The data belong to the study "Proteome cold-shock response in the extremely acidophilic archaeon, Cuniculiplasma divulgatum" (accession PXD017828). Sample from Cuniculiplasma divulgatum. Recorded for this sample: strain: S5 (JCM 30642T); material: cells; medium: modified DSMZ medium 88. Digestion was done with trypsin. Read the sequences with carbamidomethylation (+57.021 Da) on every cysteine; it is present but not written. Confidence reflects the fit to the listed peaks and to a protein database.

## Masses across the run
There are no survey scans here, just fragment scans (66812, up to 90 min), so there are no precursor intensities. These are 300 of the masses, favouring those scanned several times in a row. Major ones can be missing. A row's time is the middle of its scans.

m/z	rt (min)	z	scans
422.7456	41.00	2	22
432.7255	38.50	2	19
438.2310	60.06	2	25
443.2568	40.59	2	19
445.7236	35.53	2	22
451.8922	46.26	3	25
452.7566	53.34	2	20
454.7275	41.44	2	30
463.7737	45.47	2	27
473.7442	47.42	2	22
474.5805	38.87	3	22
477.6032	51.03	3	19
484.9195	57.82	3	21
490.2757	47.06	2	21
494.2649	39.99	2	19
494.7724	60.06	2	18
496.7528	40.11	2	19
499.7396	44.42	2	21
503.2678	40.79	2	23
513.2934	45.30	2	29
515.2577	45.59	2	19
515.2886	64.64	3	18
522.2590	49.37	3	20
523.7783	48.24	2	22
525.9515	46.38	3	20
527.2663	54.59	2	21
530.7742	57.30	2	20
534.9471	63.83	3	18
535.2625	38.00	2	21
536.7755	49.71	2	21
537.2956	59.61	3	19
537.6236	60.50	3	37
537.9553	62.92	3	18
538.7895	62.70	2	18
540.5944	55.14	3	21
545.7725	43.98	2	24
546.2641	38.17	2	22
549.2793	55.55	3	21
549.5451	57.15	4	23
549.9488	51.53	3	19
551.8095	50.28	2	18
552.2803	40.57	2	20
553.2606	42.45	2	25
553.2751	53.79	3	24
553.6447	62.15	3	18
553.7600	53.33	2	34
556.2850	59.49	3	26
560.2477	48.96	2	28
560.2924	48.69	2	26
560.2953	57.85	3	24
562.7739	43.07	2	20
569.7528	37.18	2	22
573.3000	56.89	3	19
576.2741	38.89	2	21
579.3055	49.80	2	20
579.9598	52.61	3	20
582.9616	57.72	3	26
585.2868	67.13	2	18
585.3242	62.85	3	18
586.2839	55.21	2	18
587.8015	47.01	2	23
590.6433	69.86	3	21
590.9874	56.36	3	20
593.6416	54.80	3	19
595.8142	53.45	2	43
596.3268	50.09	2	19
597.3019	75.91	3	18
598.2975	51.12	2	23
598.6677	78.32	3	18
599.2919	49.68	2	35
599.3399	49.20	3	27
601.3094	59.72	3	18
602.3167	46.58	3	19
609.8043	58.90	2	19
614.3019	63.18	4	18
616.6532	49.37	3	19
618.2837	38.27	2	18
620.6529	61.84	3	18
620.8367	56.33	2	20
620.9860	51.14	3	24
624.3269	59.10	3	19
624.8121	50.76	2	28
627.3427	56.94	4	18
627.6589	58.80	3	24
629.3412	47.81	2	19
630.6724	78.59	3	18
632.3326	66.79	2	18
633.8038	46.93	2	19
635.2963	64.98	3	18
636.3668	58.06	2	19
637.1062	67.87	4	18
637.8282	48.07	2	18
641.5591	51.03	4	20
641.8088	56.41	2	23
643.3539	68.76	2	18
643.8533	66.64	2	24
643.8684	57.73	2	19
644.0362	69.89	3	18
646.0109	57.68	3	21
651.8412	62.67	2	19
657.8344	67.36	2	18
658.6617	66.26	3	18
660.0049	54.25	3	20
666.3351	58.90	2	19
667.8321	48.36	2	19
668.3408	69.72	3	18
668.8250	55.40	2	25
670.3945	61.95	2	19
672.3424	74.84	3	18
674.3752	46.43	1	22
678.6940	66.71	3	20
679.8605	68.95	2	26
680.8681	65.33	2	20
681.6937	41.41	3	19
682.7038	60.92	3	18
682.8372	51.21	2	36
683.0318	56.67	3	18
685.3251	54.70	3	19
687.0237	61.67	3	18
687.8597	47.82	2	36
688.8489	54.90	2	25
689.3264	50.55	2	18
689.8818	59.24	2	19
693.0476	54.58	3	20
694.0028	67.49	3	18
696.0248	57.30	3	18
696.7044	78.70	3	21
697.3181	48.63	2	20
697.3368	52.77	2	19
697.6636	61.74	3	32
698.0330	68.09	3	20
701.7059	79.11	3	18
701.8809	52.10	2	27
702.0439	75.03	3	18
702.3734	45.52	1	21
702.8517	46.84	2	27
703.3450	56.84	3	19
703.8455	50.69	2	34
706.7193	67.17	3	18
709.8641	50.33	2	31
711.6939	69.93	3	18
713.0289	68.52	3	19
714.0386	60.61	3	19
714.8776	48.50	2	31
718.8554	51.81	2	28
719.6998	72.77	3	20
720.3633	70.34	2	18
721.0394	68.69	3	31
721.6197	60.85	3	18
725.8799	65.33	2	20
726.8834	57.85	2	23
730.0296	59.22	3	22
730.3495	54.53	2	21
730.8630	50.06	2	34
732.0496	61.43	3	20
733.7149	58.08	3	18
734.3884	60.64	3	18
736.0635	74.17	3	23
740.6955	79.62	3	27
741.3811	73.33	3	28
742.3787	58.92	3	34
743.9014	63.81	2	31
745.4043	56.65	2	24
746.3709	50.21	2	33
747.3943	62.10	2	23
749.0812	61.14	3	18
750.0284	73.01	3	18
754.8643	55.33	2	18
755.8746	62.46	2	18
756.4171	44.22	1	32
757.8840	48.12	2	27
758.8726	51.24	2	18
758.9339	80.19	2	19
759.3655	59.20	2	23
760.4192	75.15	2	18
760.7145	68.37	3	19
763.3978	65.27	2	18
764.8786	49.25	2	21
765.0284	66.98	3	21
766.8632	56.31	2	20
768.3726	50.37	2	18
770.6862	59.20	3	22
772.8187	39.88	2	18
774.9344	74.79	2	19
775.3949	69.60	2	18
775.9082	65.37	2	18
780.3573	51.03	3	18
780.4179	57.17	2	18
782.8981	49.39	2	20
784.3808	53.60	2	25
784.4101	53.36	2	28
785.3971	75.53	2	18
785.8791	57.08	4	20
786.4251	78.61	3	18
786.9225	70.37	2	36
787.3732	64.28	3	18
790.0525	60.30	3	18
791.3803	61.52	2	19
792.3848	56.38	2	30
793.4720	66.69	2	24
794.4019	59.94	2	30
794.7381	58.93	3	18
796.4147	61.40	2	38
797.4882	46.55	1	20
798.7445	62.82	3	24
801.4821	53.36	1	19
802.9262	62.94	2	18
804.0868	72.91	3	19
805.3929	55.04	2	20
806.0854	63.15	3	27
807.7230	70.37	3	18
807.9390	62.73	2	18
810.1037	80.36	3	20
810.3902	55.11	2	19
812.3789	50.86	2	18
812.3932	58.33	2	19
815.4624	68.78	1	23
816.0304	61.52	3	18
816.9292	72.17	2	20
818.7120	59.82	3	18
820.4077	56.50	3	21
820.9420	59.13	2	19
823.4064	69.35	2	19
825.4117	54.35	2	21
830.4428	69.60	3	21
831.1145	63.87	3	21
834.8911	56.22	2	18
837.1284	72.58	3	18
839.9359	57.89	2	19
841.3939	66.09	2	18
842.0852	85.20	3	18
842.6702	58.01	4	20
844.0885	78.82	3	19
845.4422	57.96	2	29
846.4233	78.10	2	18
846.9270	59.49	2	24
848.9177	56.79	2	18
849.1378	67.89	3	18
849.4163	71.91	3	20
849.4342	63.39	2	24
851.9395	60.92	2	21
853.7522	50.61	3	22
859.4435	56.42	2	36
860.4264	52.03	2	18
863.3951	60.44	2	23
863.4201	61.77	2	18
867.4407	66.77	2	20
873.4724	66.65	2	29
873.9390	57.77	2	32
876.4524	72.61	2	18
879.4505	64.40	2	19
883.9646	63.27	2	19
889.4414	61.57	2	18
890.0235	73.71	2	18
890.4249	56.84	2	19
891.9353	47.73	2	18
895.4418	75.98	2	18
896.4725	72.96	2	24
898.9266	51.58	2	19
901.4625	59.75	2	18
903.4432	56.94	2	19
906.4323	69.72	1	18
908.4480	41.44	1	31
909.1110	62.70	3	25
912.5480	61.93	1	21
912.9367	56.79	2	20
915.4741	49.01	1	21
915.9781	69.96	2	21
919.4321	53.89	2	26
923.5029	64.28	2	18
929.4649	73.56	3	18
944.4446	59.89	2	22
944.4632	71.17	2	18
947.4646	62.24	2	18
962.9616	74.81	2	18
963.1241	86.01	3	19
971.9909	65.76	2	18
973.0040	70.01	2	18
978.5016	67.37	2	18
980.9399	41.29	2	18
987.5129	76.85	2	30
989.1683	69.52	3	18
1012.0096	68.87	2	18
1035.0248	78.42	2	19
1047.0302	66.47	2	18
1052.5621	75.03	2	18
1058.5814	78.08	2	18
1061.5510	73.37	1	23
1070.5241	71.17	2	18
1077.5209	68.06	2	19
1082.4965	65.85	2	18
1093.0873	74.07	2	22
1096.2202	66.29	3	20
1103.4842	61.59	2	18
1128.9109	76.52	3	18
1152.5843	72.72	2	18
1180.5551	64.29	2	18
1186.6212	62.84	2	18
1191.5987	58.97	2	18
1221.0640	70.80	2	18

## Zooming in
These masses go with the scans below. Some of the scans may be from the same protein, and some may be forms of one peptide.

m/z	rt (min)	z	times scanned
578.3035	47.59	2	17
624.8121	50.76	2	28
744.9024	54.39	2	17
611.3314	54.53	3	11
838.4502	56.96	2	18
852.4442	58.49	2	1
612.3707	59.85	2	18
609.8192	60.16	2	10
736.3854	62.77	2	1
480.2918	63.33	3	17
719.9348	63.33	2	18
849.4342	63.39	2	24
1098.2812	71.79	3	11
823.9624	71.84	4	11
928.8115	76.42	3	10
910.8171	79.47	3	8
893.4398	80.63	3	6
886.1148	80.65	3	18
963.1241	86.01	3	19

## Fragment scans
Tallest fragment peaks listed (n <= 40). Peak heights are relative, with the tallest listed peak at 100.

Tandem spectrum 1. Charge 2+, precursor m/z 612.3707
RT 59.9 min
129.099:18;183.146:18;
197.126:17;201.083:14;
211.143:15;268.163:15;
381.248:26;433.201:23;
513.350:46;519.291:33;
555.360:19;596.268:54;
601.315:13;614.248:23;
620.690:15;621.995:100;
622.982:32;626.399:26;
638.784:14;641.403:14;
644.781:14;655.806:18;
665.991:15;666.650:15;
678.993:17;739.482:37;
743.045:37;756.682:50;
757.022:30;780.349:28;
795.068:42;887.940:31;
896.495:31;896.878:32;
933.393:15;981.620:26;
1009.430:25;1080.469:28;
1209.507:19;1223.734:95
Peak assignments:
555.360 → y5
626.399 → y6
739.482 → y7
981.620 → y9
1223.734 → precursor
Best hit: LEELIAPIVAR
Confidence in the match: 90%

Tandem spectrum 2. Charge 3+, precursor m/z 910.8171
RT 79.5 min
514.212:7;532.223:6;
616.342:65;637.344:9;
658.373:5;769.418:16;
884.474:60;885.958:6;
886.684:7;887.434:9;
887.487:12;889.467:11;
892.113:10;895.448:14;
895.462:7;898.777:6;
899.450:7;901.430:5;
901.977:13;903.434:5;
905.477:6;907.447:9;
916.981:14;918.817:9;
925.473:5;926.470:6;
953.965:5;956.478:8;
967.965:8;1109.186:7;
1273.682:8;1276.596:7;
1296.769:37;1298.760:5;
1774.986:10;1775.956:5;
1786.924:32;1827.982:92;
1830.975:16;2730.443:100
Peak assignments:
1273.682 → y11
637.344 → y11^2
887.487 → b8
1830.975 → b16
2730.443 → precursor
Best hit: IELSTTLETEINLPYLTVVNNEPK
Confidence in the match: 60%

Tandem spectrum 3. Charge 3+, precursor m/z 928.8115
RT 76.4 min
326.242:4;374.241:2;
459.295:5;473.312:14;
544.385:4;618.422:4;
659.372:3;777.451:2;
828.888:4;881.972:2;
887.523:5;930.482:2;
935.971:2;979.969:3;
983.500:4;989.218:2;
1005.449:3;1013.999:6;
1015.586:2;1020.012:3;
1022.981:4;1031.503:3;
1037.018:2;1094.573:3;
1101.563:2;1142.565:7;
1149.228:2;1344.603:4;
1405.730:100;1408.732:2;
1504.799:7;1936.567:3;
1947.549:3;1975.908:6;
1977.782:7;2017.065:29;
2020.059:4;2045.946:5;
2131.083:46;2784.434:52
Peak assignments:
887.523 → y9
1015.586 → y10
1344.603 → b13
828.888 → b17^2
2784.434 → precursor
Best hit: KAEGGVDPMECVAIGAAIQGAVLTGEIK
Confidence in the match: 60%

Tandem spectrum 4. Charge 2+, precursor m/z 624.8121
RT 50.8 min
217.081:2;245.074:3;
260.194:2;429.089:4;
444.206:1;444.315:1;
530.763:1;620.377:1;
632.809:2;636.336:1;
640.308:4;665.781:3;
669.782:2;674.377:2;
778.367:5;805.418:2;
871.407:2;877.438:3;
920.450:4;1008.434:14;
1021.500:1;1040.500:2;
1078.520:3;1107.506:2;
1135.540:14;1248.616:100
Peak assignments:
260.194 → y2
444.315 → y4
674.377 → y6
805.418 → y7
920.450 → y8
1021.500 → y9
1078.520 → y10
1135.540 → y11
444.206 → b5
530.763 → y10-H2O^2
1248.616 → precursor
Best hit: LGGTDMDDAIIK
Confidence in the match: 99%

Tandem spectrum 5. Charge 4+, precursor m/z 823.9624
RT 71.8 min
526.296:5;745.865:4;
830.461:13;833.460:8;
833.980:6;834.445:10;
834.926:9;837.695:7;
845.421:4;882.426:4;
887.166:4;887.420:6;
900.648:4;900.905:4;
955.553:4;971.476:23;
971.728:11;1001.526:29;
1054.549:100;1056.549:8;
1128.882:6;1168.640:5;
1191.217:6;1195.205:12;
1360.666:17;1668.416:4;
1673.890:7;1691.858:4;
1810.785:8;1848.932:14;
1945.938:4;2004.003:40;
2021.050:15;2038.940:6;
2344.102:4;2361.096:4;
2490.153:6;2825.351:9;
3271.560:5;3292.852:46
Peak assignments:
1001.526 → y11
955.553 → y20^2
1195.205 → b25^2
1054.549 → b11-NH3
3292.852 → precursor
Best hit: IIGIDLGTSNSAAAVVISGKPTIIPSAEGISVGGK
Confidence in the match: 60%

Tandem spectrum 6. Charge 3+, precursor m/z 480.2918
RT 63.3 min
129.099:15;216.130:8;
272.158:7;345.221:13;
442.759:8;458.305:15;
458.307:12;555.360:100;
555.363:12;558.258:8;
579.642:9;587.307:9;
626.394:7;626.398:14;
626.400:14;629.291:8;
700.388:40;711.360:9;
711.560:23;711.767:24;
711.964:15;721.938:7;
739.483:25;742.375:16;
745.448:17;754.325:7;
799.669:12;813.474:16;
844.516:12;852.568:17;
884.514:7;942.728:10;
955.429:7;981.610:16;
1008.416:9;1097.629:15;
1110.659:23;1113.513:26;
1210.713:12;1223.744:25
Against scan 1, this peptide measures about 215.13 Da heavier. The peaks in common include scan 1's y5, y6, y7 and y9.
Peak assignments:
345.221 → y3
458.307 → y4
555.360 → y5
626.398 → y6
739.483 → y7
852.568 → y8
981.610 → y9
1110.659 → y10
1223.744 → y11
216.130 → b2
587.307 → b5
700.388 → b6
813.474 → b7
884.514 → b8
442.759 → b8^2
Best hit: SKLEELIAPIVAR
Confidence in the match: 99%

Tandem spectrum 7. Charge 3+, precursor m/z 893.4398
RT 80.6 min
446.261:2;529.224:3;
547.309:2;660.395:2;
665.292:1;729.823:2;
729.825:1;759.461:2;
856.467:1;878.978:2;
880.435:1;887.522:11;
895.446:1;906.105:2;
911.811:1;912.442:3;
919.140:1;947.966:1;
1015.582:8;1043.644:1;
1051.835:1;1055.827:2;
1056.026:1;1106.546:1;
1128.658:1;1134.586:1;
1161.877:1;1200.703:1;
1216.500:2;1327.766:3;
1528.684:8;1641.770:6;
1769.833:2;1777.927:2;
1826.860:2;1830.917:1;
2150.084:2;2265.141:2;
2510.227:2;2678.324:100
Peak assignments:
446.261 → y4
547.309 → y5
660.395 → y6
759.461 → y7
887.522 → y9
1015.582 → y10
1128.658 → y11
1327.766 → y14
2150.084 → y21
2265.141 → y22
529.224 → b6
2678.324 → precursor
Best hit: AEGGVDPMECVAIGAAIQGAVLTGEIK and a sodium ion in place of a proton (+21.982 Da), position not fixed by the fragments
Confidence in the match: 40%

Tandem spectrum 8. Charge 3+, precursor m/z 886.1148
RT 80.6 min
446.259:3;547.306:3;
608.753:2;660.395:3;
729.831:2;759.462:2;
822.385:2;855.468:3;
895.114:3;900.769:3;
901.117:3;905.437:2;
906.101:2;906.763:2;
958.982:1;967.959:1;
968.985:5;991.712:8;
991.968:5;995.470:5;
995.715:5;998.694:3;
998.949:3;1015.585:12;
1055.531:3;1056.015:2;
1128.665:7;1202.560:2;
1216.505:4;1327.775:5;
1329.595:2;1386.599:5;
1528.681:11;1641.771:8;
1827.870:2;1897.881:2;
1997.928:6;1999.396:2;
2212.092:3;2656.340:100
Peak assignments:
446.259 → y4
547.306 → y5
660.395 → y6
759.462 → y7
1015.585 → y10
1128.665 → y11
1327.775 → y14
1216.505 → b12
1329.595 → b13
1386.599 → b14
1528.681 → b16
1641.771 → b17
1897.881 → b20
2656.340 → precursor
Best hit: AEGGVDPMECVAIGAAIQGAVLTGEIK
Confidence in the match: 90%

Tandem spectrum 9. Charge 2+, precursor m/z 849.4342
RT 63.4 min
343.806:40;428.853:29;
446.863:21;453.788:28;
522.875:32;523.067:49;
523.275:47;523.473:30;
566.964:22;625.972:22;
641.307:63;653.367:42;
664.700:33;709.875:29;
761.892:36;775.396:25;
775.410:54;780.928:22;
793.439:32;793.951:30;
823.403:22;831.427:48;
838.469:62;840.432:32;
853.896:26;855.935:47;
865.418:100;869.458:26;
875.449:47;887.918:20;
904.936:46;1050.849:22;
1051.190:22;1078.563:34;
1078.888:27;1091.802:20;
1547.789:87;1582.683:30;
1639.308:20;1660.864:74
Peak assignments:
838.469 → y7
840.432 → precursor-H2O^2
Best hit: EYTPQQISSYILQK
Confidence in the match: 60%

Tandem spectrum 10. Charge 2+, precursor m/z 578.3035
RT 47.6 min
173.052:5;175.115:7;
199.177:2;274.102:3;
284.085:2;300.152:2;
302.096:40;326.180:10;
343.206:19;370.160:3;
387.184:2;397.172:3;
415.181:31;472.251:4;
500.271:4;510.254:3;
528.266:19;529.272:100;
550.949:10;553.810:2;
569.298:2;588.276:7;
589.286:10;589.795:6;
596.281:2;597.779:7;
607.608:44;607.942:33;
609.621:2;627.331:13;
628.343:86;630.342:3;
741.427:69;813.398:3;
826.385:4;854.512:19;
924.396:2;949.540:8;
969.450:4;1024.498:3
Peak assignments:
343.206 → y3
472.251 → y4
529.272 → y5
628.343 → y6
741.427 → y7
854.512 → y8
173.052 → b2
302.096 → b3
415.181 → b4
528.266 → b5
627.331 → b6
813.398 → b8
326.180 → y3-NH3
284.085 → b3-H2O
397.172 → b4-H2O
510.254 → b5-H2O
274.102 → a3
387.184 → a4
500.271 → a5
569.298 → precursor-H2O^2
Best hit: DGELLVGEPAR
Confidence in the match: 99%

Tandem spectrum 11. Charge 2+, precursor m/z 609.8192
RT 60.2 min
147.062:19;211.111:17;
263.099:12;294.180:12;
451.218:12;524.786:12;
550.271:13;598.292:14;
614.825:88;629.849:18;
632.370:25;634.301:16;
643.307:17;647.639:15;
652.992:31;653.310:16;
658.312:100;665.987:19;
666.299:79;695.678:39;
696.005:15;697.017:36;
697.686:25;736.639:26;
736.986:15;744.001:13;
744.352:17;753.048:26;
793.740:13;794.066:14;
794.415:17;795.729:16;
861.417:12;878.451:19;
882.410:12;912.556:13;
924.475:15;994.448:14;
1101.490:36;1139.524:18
Peak assignments:
924.475 → b9
Best hit: QALLNPEGTIY
Confidence in the match: 45%

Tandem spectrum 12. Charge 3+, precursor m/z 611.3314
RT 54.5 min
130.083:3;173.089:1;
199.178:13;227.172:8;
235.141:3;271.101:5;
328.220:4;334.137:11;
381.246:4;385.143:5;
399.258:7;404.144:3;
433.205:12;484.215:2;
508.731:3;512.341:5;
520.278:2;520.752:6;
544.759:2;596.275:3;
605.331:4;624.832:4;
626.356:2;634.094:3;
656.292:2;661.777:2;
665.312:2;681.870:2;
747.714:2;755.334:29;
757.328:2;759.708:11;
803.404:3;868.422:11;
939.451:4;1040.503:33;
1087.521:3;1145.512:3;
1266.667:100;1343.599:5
Peak assignments: -
Best hit: unknown

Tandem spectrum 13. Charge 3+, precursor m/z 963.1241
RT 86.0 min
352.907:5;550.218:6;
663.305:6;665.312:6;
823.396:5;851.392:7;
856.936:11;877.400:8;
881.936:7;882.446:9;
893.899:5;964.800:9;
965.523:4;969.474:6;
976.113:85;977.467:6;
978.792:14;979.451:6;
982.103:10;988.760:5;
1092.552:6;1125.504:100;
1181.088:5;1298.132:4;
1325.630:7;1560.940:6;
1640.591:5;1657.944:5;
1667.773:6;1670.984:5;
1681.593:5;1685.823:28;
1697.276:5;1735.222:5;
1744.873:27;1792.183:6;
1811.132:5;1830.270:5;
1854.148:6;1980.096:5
Peak assignments:
1125.504 → y9
1325.630 → y11
550.218 → b5
663.305 → b6
1744.873 → b17-H2O
Best hit: DAEAYLGETISEAVITVPAYFDDNQR
Confidence in the match: 60%

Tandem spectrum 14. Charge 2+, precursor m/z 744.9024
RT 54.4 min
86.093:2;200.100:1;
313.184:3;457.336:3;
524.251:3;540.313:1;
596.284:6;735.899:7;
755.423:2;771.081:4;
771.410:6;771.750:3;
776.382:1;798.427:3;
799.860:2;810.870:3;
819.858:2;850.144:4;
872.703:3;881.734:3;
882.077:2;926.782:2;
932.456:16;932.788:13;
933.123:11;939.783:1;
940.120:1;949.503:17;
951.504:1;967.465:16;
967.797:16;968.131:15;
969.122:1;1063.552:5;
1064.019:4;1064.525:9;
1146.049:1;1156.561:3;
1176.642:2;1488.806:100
Peak assignments:
949.503 → y9
1063.552 → y10
1176.642 → y11
200.100 → b2
313.184 → b3
540.313 → b5
932.456 → y9-NH3
735.899 → precursor-H2O^2
1488.806 → precursor
Best hit: QALLNPEGTIYAAK
Confidence in the match: 90%

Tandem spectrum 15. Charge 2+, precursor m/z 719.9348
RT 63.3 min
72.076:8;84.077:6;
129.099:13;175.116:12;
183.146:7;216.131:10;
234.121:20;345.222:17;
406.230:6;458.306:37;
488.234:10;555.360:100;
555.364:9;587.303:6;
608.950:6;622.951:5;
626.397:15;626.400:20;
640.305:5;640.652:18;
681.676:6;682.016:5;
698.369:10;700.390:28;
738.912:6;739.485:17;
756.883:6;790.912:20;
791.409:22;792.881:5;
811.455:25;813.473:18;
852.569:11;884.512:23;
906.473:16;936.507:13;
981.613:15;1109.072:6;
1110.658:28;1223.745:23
Same neutral mass as scan 6, in a different charge state and at about the same time. Recurring here: scan 6's y4, y5, y6, y7, y8, y9, y10 and y11.
Peak assignments:
175.116 → y1
345.222 → y3
458.306 → y4
555.360 → y5
626.397 → y6
739.485 → y7
852.569 → y8
981.613 → y9
1110.658 → y10
1223.745 → y11
216.131 → b2
587.303 → b5
700.390 → b6
813.473 → b7
884.512 → b8
Best hit: SKLEELIAPIVAR
Confidence in the match: 99%

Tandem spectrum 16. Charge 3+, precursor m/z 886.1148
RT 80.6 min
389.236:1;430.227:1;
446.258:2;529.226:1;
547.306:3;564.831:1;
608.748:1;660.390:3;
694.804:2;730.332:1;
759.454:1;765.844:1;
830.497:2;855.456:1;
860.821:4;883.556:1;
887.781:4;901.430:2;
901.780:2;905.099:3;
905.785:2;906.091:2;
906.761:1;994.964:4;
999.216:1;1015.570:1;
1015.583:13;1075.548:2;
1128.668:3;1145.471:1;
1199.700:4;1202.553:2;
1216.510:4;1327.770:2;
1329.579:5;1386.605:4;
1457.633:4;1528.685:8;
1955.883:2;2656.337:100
Same precursor as scan 8 and at about the same time. Shared peaks include that scan's b16, y4, y5, y6, y7, y10, y11 and y14.
Peak assignments:
389.236 → y3
446.258 → y4
547.306 → y5
660.390 → y6
759.454 → y7
830.497 → y8
1015.583 → y10
1128.668 → y11
564.831 → y11^2
1199.700 → y12
1327.770 → y14
529.226 → b6
1145.471 → b11
1216.510 → b12
1329.579 → b13
1386.605 → b14
1457.633 → b15
1528.685 → b16
2656.337 → precursor
Best hit: AEGGVDPMECVAIGAAIQGAVLTGEIK
Confidence in the match: 99%

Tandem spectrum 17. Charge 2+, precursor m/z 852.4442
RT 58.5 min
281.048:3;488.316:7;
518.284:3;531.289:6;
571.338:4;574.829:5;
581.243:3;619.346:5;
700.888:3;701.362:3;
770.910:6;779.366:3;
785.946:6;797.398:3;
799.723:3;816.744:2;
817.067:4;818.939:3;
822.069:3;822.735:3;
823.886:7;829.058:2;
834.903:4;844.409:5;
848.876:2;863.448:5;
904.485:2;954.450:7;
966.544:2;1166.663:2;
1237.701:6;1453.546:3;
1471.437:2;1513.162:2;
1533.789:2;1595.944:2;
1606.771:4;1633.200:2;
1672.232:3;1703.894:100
Peak assignments:
966.544 → b9
1166.663 → b11
1237.701 → b12
700.888 → b13^2
785.946 → b15^2
518.284 → b10-H2O^2
574.829 → b11-H2O^2
Best hit: RIINEPTAASLAYGID
Confidence in the match: 75%

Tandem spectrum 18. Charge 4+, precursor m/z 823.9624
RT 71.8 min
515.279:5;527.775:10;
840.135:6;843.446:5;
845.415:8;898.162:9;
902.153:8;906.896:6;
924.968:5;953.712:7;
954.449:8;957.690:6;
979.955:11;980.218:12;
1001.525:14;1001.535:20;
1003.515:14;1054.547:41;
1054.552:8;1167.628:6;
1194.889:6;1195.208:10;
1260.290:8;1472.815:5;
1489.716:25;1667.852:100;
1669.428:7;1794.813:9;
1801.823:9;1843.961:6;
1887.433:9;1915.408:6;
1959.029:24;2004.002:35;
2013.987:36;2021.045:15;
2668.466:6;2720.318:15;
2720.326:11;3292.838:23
Peak assignments:
1001.525 → y11
2668.466 → y29
1195.208 → b25^2
1054.547 → b11-NH3
3292.838 → precursor
Best hit: IIGIDLGTSNSAAAVVISGKPTIIPSAEGISVGGK
Confidence in the match: 60%

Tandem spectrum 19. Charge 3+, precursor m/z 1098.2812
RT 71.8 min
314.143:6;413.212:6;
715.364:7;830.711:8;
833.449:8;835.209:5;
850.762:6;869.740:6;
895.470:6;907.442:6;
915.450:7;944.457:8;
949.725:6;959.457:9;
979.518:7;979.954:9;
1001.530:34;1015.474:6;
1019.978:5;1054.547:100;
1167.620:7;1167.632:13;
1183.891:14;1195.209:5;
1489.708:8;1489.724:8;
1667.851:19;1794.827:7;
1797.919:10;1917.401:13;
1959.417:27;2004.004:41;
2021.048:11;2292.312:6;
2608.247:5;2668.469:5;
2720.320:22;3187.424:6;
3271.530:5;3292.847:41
Peak assignments:
1001.530 → y11
2668.469 → y29
2292.312 → b24
1195.209 → b25^2
1054.547 → b11-NH3
3292.847 → precursor
Best hit: IIGIDLGTSNSAAAVVISGKPTIIPSAEGISVGGK
Confidence in the match: 60%

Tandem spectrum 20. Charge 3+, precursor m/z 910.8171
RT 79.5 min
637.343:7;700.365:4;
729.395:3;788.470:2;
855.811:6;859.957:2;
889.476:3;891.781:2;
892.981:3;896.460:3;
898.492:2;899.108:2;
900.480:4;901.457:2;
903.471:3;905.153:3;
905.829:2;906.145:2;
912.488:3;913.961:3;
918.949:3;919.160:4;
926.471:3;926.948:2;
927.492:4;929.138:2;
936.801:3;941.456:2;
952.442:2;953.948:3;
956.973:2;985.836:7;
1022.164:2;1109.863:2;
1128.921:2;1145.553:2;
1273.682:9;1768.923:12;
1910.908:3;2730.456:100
Peak assignments:
700.365 → y6
900.480 → y8
1273.682 → y11
637.343 → y11^2
905.153 → precursor-NH3^3
2730.456 → precursor
Best hit: IELSTTLETEINLPYLTVVNNEPK
Confidence in the match: 60%

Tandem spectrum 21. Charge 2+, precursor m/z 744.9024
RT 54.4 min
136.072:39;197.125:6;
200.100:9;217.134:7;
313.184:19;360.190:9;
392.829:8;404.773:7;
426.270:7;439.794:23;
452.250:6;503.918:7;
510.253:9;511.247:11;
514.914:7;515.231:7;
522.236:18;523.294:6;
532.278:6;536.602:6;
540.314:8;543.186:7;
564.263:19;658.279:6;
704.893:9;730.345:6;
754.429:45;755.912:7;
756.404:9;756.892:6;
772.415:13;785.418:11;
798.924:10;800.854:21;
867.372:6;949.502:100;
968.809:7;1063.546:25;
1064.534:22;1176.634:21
The same precursor as scan 14 and at about the same time. Recurring here: that scan's b2, b3, b5, y9, y10 and y11.
Peak assignments:
452.250 → y4
949.502 → y9
1063.546 → y10
532.278 → y10^2
1176.634 → y11
200.100 → b2
313.184 → b3
426.270 → b4
540.314 → b5
523.294 → b5-NH3
Best hit: QALLNPEGTIYAAK
Confidence in the match: 90%

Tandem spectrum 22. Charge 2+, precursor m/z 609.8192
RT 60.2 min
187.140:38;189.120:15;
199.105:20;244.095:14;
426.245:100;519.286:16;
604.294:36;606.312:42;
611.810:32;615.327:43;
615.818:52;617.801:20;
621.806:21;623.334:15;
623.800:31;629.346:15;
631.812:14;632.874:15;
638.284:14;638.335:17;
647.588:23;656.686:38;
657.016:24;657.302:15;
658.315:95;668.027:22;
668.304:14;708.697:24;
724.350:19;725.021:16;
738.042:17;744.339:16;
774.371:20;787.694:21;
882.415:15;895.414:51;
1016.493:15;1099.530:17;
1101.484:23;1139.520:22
Peak assignments: -
Best hit: QALLNPEGTIY
Confidence in the match: 60%

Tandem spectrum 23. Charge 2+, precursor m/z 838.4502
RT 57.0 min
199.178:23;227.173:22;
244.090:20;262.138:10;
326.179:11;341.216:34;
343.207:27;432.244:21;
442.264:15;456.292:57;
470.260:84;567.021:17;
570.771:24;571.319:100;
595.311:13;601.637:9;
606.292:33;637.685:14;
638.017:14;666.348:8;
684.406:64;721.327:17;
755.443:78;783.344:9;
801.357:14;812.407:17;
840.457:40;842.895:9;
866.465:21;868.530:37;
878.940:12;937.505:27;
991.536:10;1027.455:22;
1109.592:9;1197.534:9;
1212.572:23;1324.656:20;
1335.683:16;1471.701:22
Peak assignments:
262.138 → y2
432.244 → y4
595.311 → y5
666.348 → y6
866.465 → y8
937.505 → y9
1109.592 → y11
1335.683 → y13
227.173 → b2
341.216 → b3
470.260 → b4
199.178 → a2
442.264 → a4
Best hit: IINEPTAASLAYGIDK
Confidence in the match: 99%

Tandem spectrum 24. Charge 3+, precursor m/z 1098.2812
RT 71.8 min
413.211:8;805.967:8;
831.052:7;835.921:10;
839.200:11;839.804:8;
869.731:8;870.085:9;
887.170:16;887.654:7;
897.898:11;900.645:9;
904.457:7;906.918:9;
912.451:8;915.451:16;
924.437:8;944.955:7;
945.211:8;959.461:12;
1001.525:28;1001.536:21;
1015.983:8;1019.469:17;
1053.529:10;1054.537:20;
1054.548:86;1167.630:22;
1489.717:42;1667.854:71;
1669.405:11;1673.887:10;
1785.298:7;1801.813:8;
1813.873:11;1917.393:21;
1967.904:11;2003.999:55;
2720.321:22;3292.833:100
Peak assignments:
904.457 → y10
1001.525 → y11
805.967 → y17^2
1054.537 → b11-NH3
3292.833 → precursor
Best hit: IIGIDLGTSNSAAAVVISGKPTIIPSAEGISVGGK
Confidence in the match: 60%

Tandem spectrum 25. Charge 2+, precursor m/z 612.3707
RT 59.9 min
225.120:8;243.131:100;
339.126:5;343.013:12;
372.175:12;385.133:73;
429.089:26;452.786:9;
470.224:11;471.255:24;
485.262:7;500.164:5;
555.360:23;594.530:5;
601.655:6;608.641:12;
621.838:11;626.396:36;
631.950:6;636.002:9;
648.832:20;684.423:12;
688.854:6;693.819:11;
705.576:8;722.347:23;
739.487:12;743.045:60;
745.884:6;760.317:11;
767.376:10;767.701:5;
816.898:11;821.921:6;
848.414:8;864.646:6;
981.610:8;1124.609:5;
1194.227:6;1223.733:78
The same precursor as scan 1 and at about the same time. The peaks in common include scan 1's y5, y6, y7 and y9.
Peak assignments:
555.360 → y5
626.396 → y6
739.487 → y7
981.610 → y9
243.131 → b2
372.175 → b3
485.262 → b4
225.120 → b2-H2O
1223.733 → precursor
Best hit: LEELIAPIVAR
Confidence in the match: 99%

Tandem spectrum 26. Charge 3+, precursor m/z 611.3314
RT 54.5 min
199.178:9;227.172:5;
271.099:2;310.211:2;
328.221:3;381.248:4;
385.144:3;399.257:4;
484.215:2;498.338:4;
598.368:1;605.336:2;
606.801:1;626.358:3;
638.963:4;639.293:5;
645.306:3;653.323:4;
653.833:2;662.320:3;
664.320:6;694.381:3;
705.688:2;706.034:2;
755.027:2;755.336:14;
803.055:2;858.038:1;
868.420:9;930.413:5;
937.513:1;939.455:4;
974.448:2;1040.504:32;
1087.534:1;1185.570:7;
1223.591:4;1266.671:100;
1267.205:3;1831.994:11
Peak assignments:
937.513 → y9
626.358 → b5
598.368 → a5
605.336 → precursor-H2O^3
1831.994 → precursor
Best hit: RIINEPTAASLAYGIDK
Confidence in the match: 60%

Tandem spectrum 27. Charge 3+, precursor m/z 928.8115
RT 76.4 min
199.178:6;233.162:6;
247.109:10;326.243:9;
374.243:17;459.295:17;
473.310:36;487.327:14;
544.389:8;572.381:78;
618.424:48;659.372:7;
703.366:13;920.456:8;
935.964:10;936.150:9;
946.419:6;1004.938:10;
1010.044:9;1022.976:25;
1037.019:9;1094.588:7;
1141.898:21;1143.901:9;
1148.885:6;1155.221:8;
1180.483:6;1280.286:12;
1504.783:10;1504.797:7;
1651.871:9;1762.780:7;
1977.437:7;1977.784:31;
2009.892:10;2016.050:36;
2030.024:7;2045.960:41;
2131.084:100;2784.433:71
Peak assignments:
2784.433 → precursor
Best hit: KAEGGVDPMECVAIGAAIQGAVLTGEIK
Confidence in the match: 45%

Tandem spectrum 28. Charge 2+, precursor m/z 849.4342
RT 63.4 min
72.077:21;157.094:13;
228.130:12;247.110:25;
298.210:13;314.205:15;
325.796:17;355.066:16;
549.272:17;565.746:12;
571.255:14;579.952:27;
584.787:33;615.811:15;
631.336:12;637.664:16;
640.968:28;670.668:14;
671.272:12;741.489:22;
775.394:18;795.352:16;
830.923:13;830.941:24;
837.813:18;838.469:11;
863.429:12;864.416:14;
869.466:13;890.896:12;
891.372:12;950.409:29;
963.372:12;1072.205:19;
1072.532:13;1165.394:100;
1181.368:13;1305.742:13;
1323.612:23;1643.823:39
Peak assignments:
838.469 → y7
Best hit: EYTPQQISSYILQK
Confidence in the match: 60%

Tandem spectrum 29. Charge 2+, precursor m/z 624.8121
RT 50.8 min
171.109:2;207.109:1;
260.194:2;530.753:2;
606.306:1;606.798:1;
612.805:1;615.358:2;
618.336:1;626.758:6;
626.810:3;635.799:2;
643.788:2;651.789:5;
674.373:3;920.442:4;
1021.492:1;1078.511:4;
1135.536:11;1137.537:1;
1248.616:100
The same precursor as scan 4 and at about the same time. The peaks in common include that scan's y2, y6, y8, y9, y10 and y11.
Peak assignments:
260.194 → y2
674.373 → y6
920.442 → y8
1021.492 → y9
1078.511 → y10
1135.536 → y11
530.753 → y10-H2O^2
1248.616 → precursor
Best hit: LGGTDMDDAIIK
Confidence in the match: 99%

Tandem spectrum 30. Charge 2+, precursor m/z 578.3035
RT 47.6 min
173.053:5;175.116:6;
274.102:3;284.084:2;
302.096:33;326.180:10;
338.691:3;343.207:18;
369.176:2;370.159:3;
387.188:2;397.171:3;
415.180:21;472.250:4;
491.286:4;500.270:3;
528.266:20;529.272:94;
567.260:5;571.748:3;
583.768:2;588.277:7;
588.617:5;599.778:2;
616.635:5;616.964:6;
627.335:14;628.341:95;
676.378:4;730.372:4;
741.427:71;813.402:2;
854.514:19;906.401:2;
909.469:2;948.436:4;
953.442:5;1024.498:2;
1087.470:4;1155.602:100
The same precursor as scan 10 and at about the same time. Shared peaks include that scan's b6, b8, y3, y4, y5, y6, y7 and y8.
Peak assignments:
175.116 → y1
343.207 → y3
472.250 → y4
529.272 → y5
628.341 → y6
741.427 → y7
854.514 → y8
173.053 → b2
302.096 → b3
415.180 → b4
528.266 → b5
627.335 → b6
813.402 → b8
326.180 → y3-NH3
284.084 → b3-H2O
397.171 → b4-H2O
274.102 → a3
387.188 → a4
500.270 → a5
1155.602 → precursor
Best hit: DGELLVGEPAR
Confidence in the match: 99%

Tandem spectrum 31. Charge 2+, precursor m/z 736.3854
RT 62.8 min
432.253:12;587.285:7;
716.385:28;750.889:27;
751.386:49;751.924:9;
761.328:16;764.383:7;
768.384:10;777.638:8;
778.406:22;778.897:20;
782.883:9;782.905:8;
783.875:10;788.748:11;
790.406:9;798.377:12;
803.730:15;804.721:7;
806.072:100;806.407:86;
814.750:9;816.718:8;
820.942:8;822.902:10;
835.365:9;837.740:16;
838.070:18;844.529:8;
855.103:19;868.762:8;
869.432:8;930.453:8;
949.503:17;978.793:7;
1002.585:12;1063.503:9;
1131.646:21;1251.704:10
Peak assignments:
949.503 → y9
806.407 → b8
778.406 → a8
Best hit: [-17.0265]-QALLNPEGTIYAAK
Confidence in the match: 60%

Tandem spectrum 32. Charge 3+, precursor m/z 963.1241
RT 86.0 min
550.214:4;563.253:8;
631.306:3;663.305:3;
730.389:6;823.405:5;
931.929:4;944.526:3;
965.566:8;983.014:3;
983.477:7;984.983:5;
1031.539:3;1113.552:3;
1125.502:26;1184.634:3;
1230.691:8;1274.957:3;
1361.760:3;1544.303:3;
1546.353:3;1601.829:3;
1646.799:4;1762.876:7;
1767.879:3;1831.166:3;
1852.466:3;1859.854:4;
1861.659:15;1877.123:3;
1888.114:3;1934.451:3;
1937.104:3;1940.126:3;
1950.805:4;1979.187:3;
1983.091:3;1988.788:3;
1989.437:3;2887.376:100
Peak assignments:
1125.502 → y9
563.253 → y9^2
550.214 → b5
663.305 → b6
1762.876 → b17
2887.376 → precursor
Best hit: DAEAYLGETISEAVITVPAYFDDNQR
Confidence in the match: 60%

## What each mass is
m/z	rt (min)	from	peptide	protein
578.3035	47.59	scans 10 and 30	DGELLVGEPAR	dnaK
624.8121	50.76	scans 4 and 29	LGGTDMDDAIIK	dnaK
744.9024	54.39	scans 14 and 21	QALLNPEGTIYAAK	dnaK
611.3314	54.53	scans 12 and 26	RIINEPTAASLAYGIDK (uncertain)	dnaK, if the peptide is right
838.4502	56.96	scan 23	IINEPTAASLAYGIDK	dnaK
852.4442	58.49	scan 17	RIINEPTAASLAYGID (uncertain)	dnaK, if the peptide is right
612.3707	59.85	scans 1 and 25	LEELIAPIVAR	dnaK
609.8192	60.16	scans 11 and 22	QALLNPEGTIY (uncertain)	dnaK, if the peptide is right
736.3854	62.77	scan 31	[-17.0265]-QALLNPEGTIYAAK (uncertain)	dnaK, if the peptide is right
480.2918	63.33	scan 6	SKLEELIAPIVAR	dnaK
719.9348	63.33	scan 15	SKLEELIAPIVAR	dnaK
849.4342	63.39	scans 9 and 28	EYTPQQISSYILQK (uncertain)	dnaK, if the peptide is right
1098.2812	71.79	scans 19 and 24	IIGIDLGTSNSAAAVVISGKPTIIPSAEGISVGGK (uncertain)	dnaK, if the peptide is right
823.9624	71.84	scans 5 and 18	IIGIDLGTSNSAAAVVISGKPTIIPSAEGISVGGK (uncertain)	dnaK, if the peptide is right
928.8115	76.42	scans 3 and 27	KAEGGVDPMECVAIGAAIQGAVLTGEIK (uncertain)	dnaK, if the peptide is right
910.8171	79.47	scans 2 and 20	IELSTTLETEINLPYLTVVNNEPK (uncertain)	dnaK, if the peptide is right
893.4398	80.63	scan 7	AEGGVDPMECVAIGAAIQGAVLTGEIK and a sodium ion in place of a proton (+21.982 Da), position not fixed by the fragments (only a guess)	dnaK, if the peptide is right
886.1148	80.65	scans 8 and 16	AEGGVDPMECVAIGAAIQGAVLTGEIK	dnaK
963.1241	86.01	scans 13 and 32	DAEAYLGETISEAVITVPAYFDDNQR (uncertain)	dnaK, if the peptide is right

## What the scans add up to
- Scans 1, 4, 6, 8, 10, 14, 15, 16, 21, 23, 25, 29 and 30: 7 peptides of Chaperone protein DnaK (dnaK, A0A1N5UXW8). These scans cover residues 49-59, 61-74, 148-163, 203-214, 279-291 and 337-363 of its 612 residues. Scans 2, 3, 5, 7, 9, 11, 13, 17, 18, 19, 20, 22, 24, 26, 27, 28, 31 and 32 may belong here too.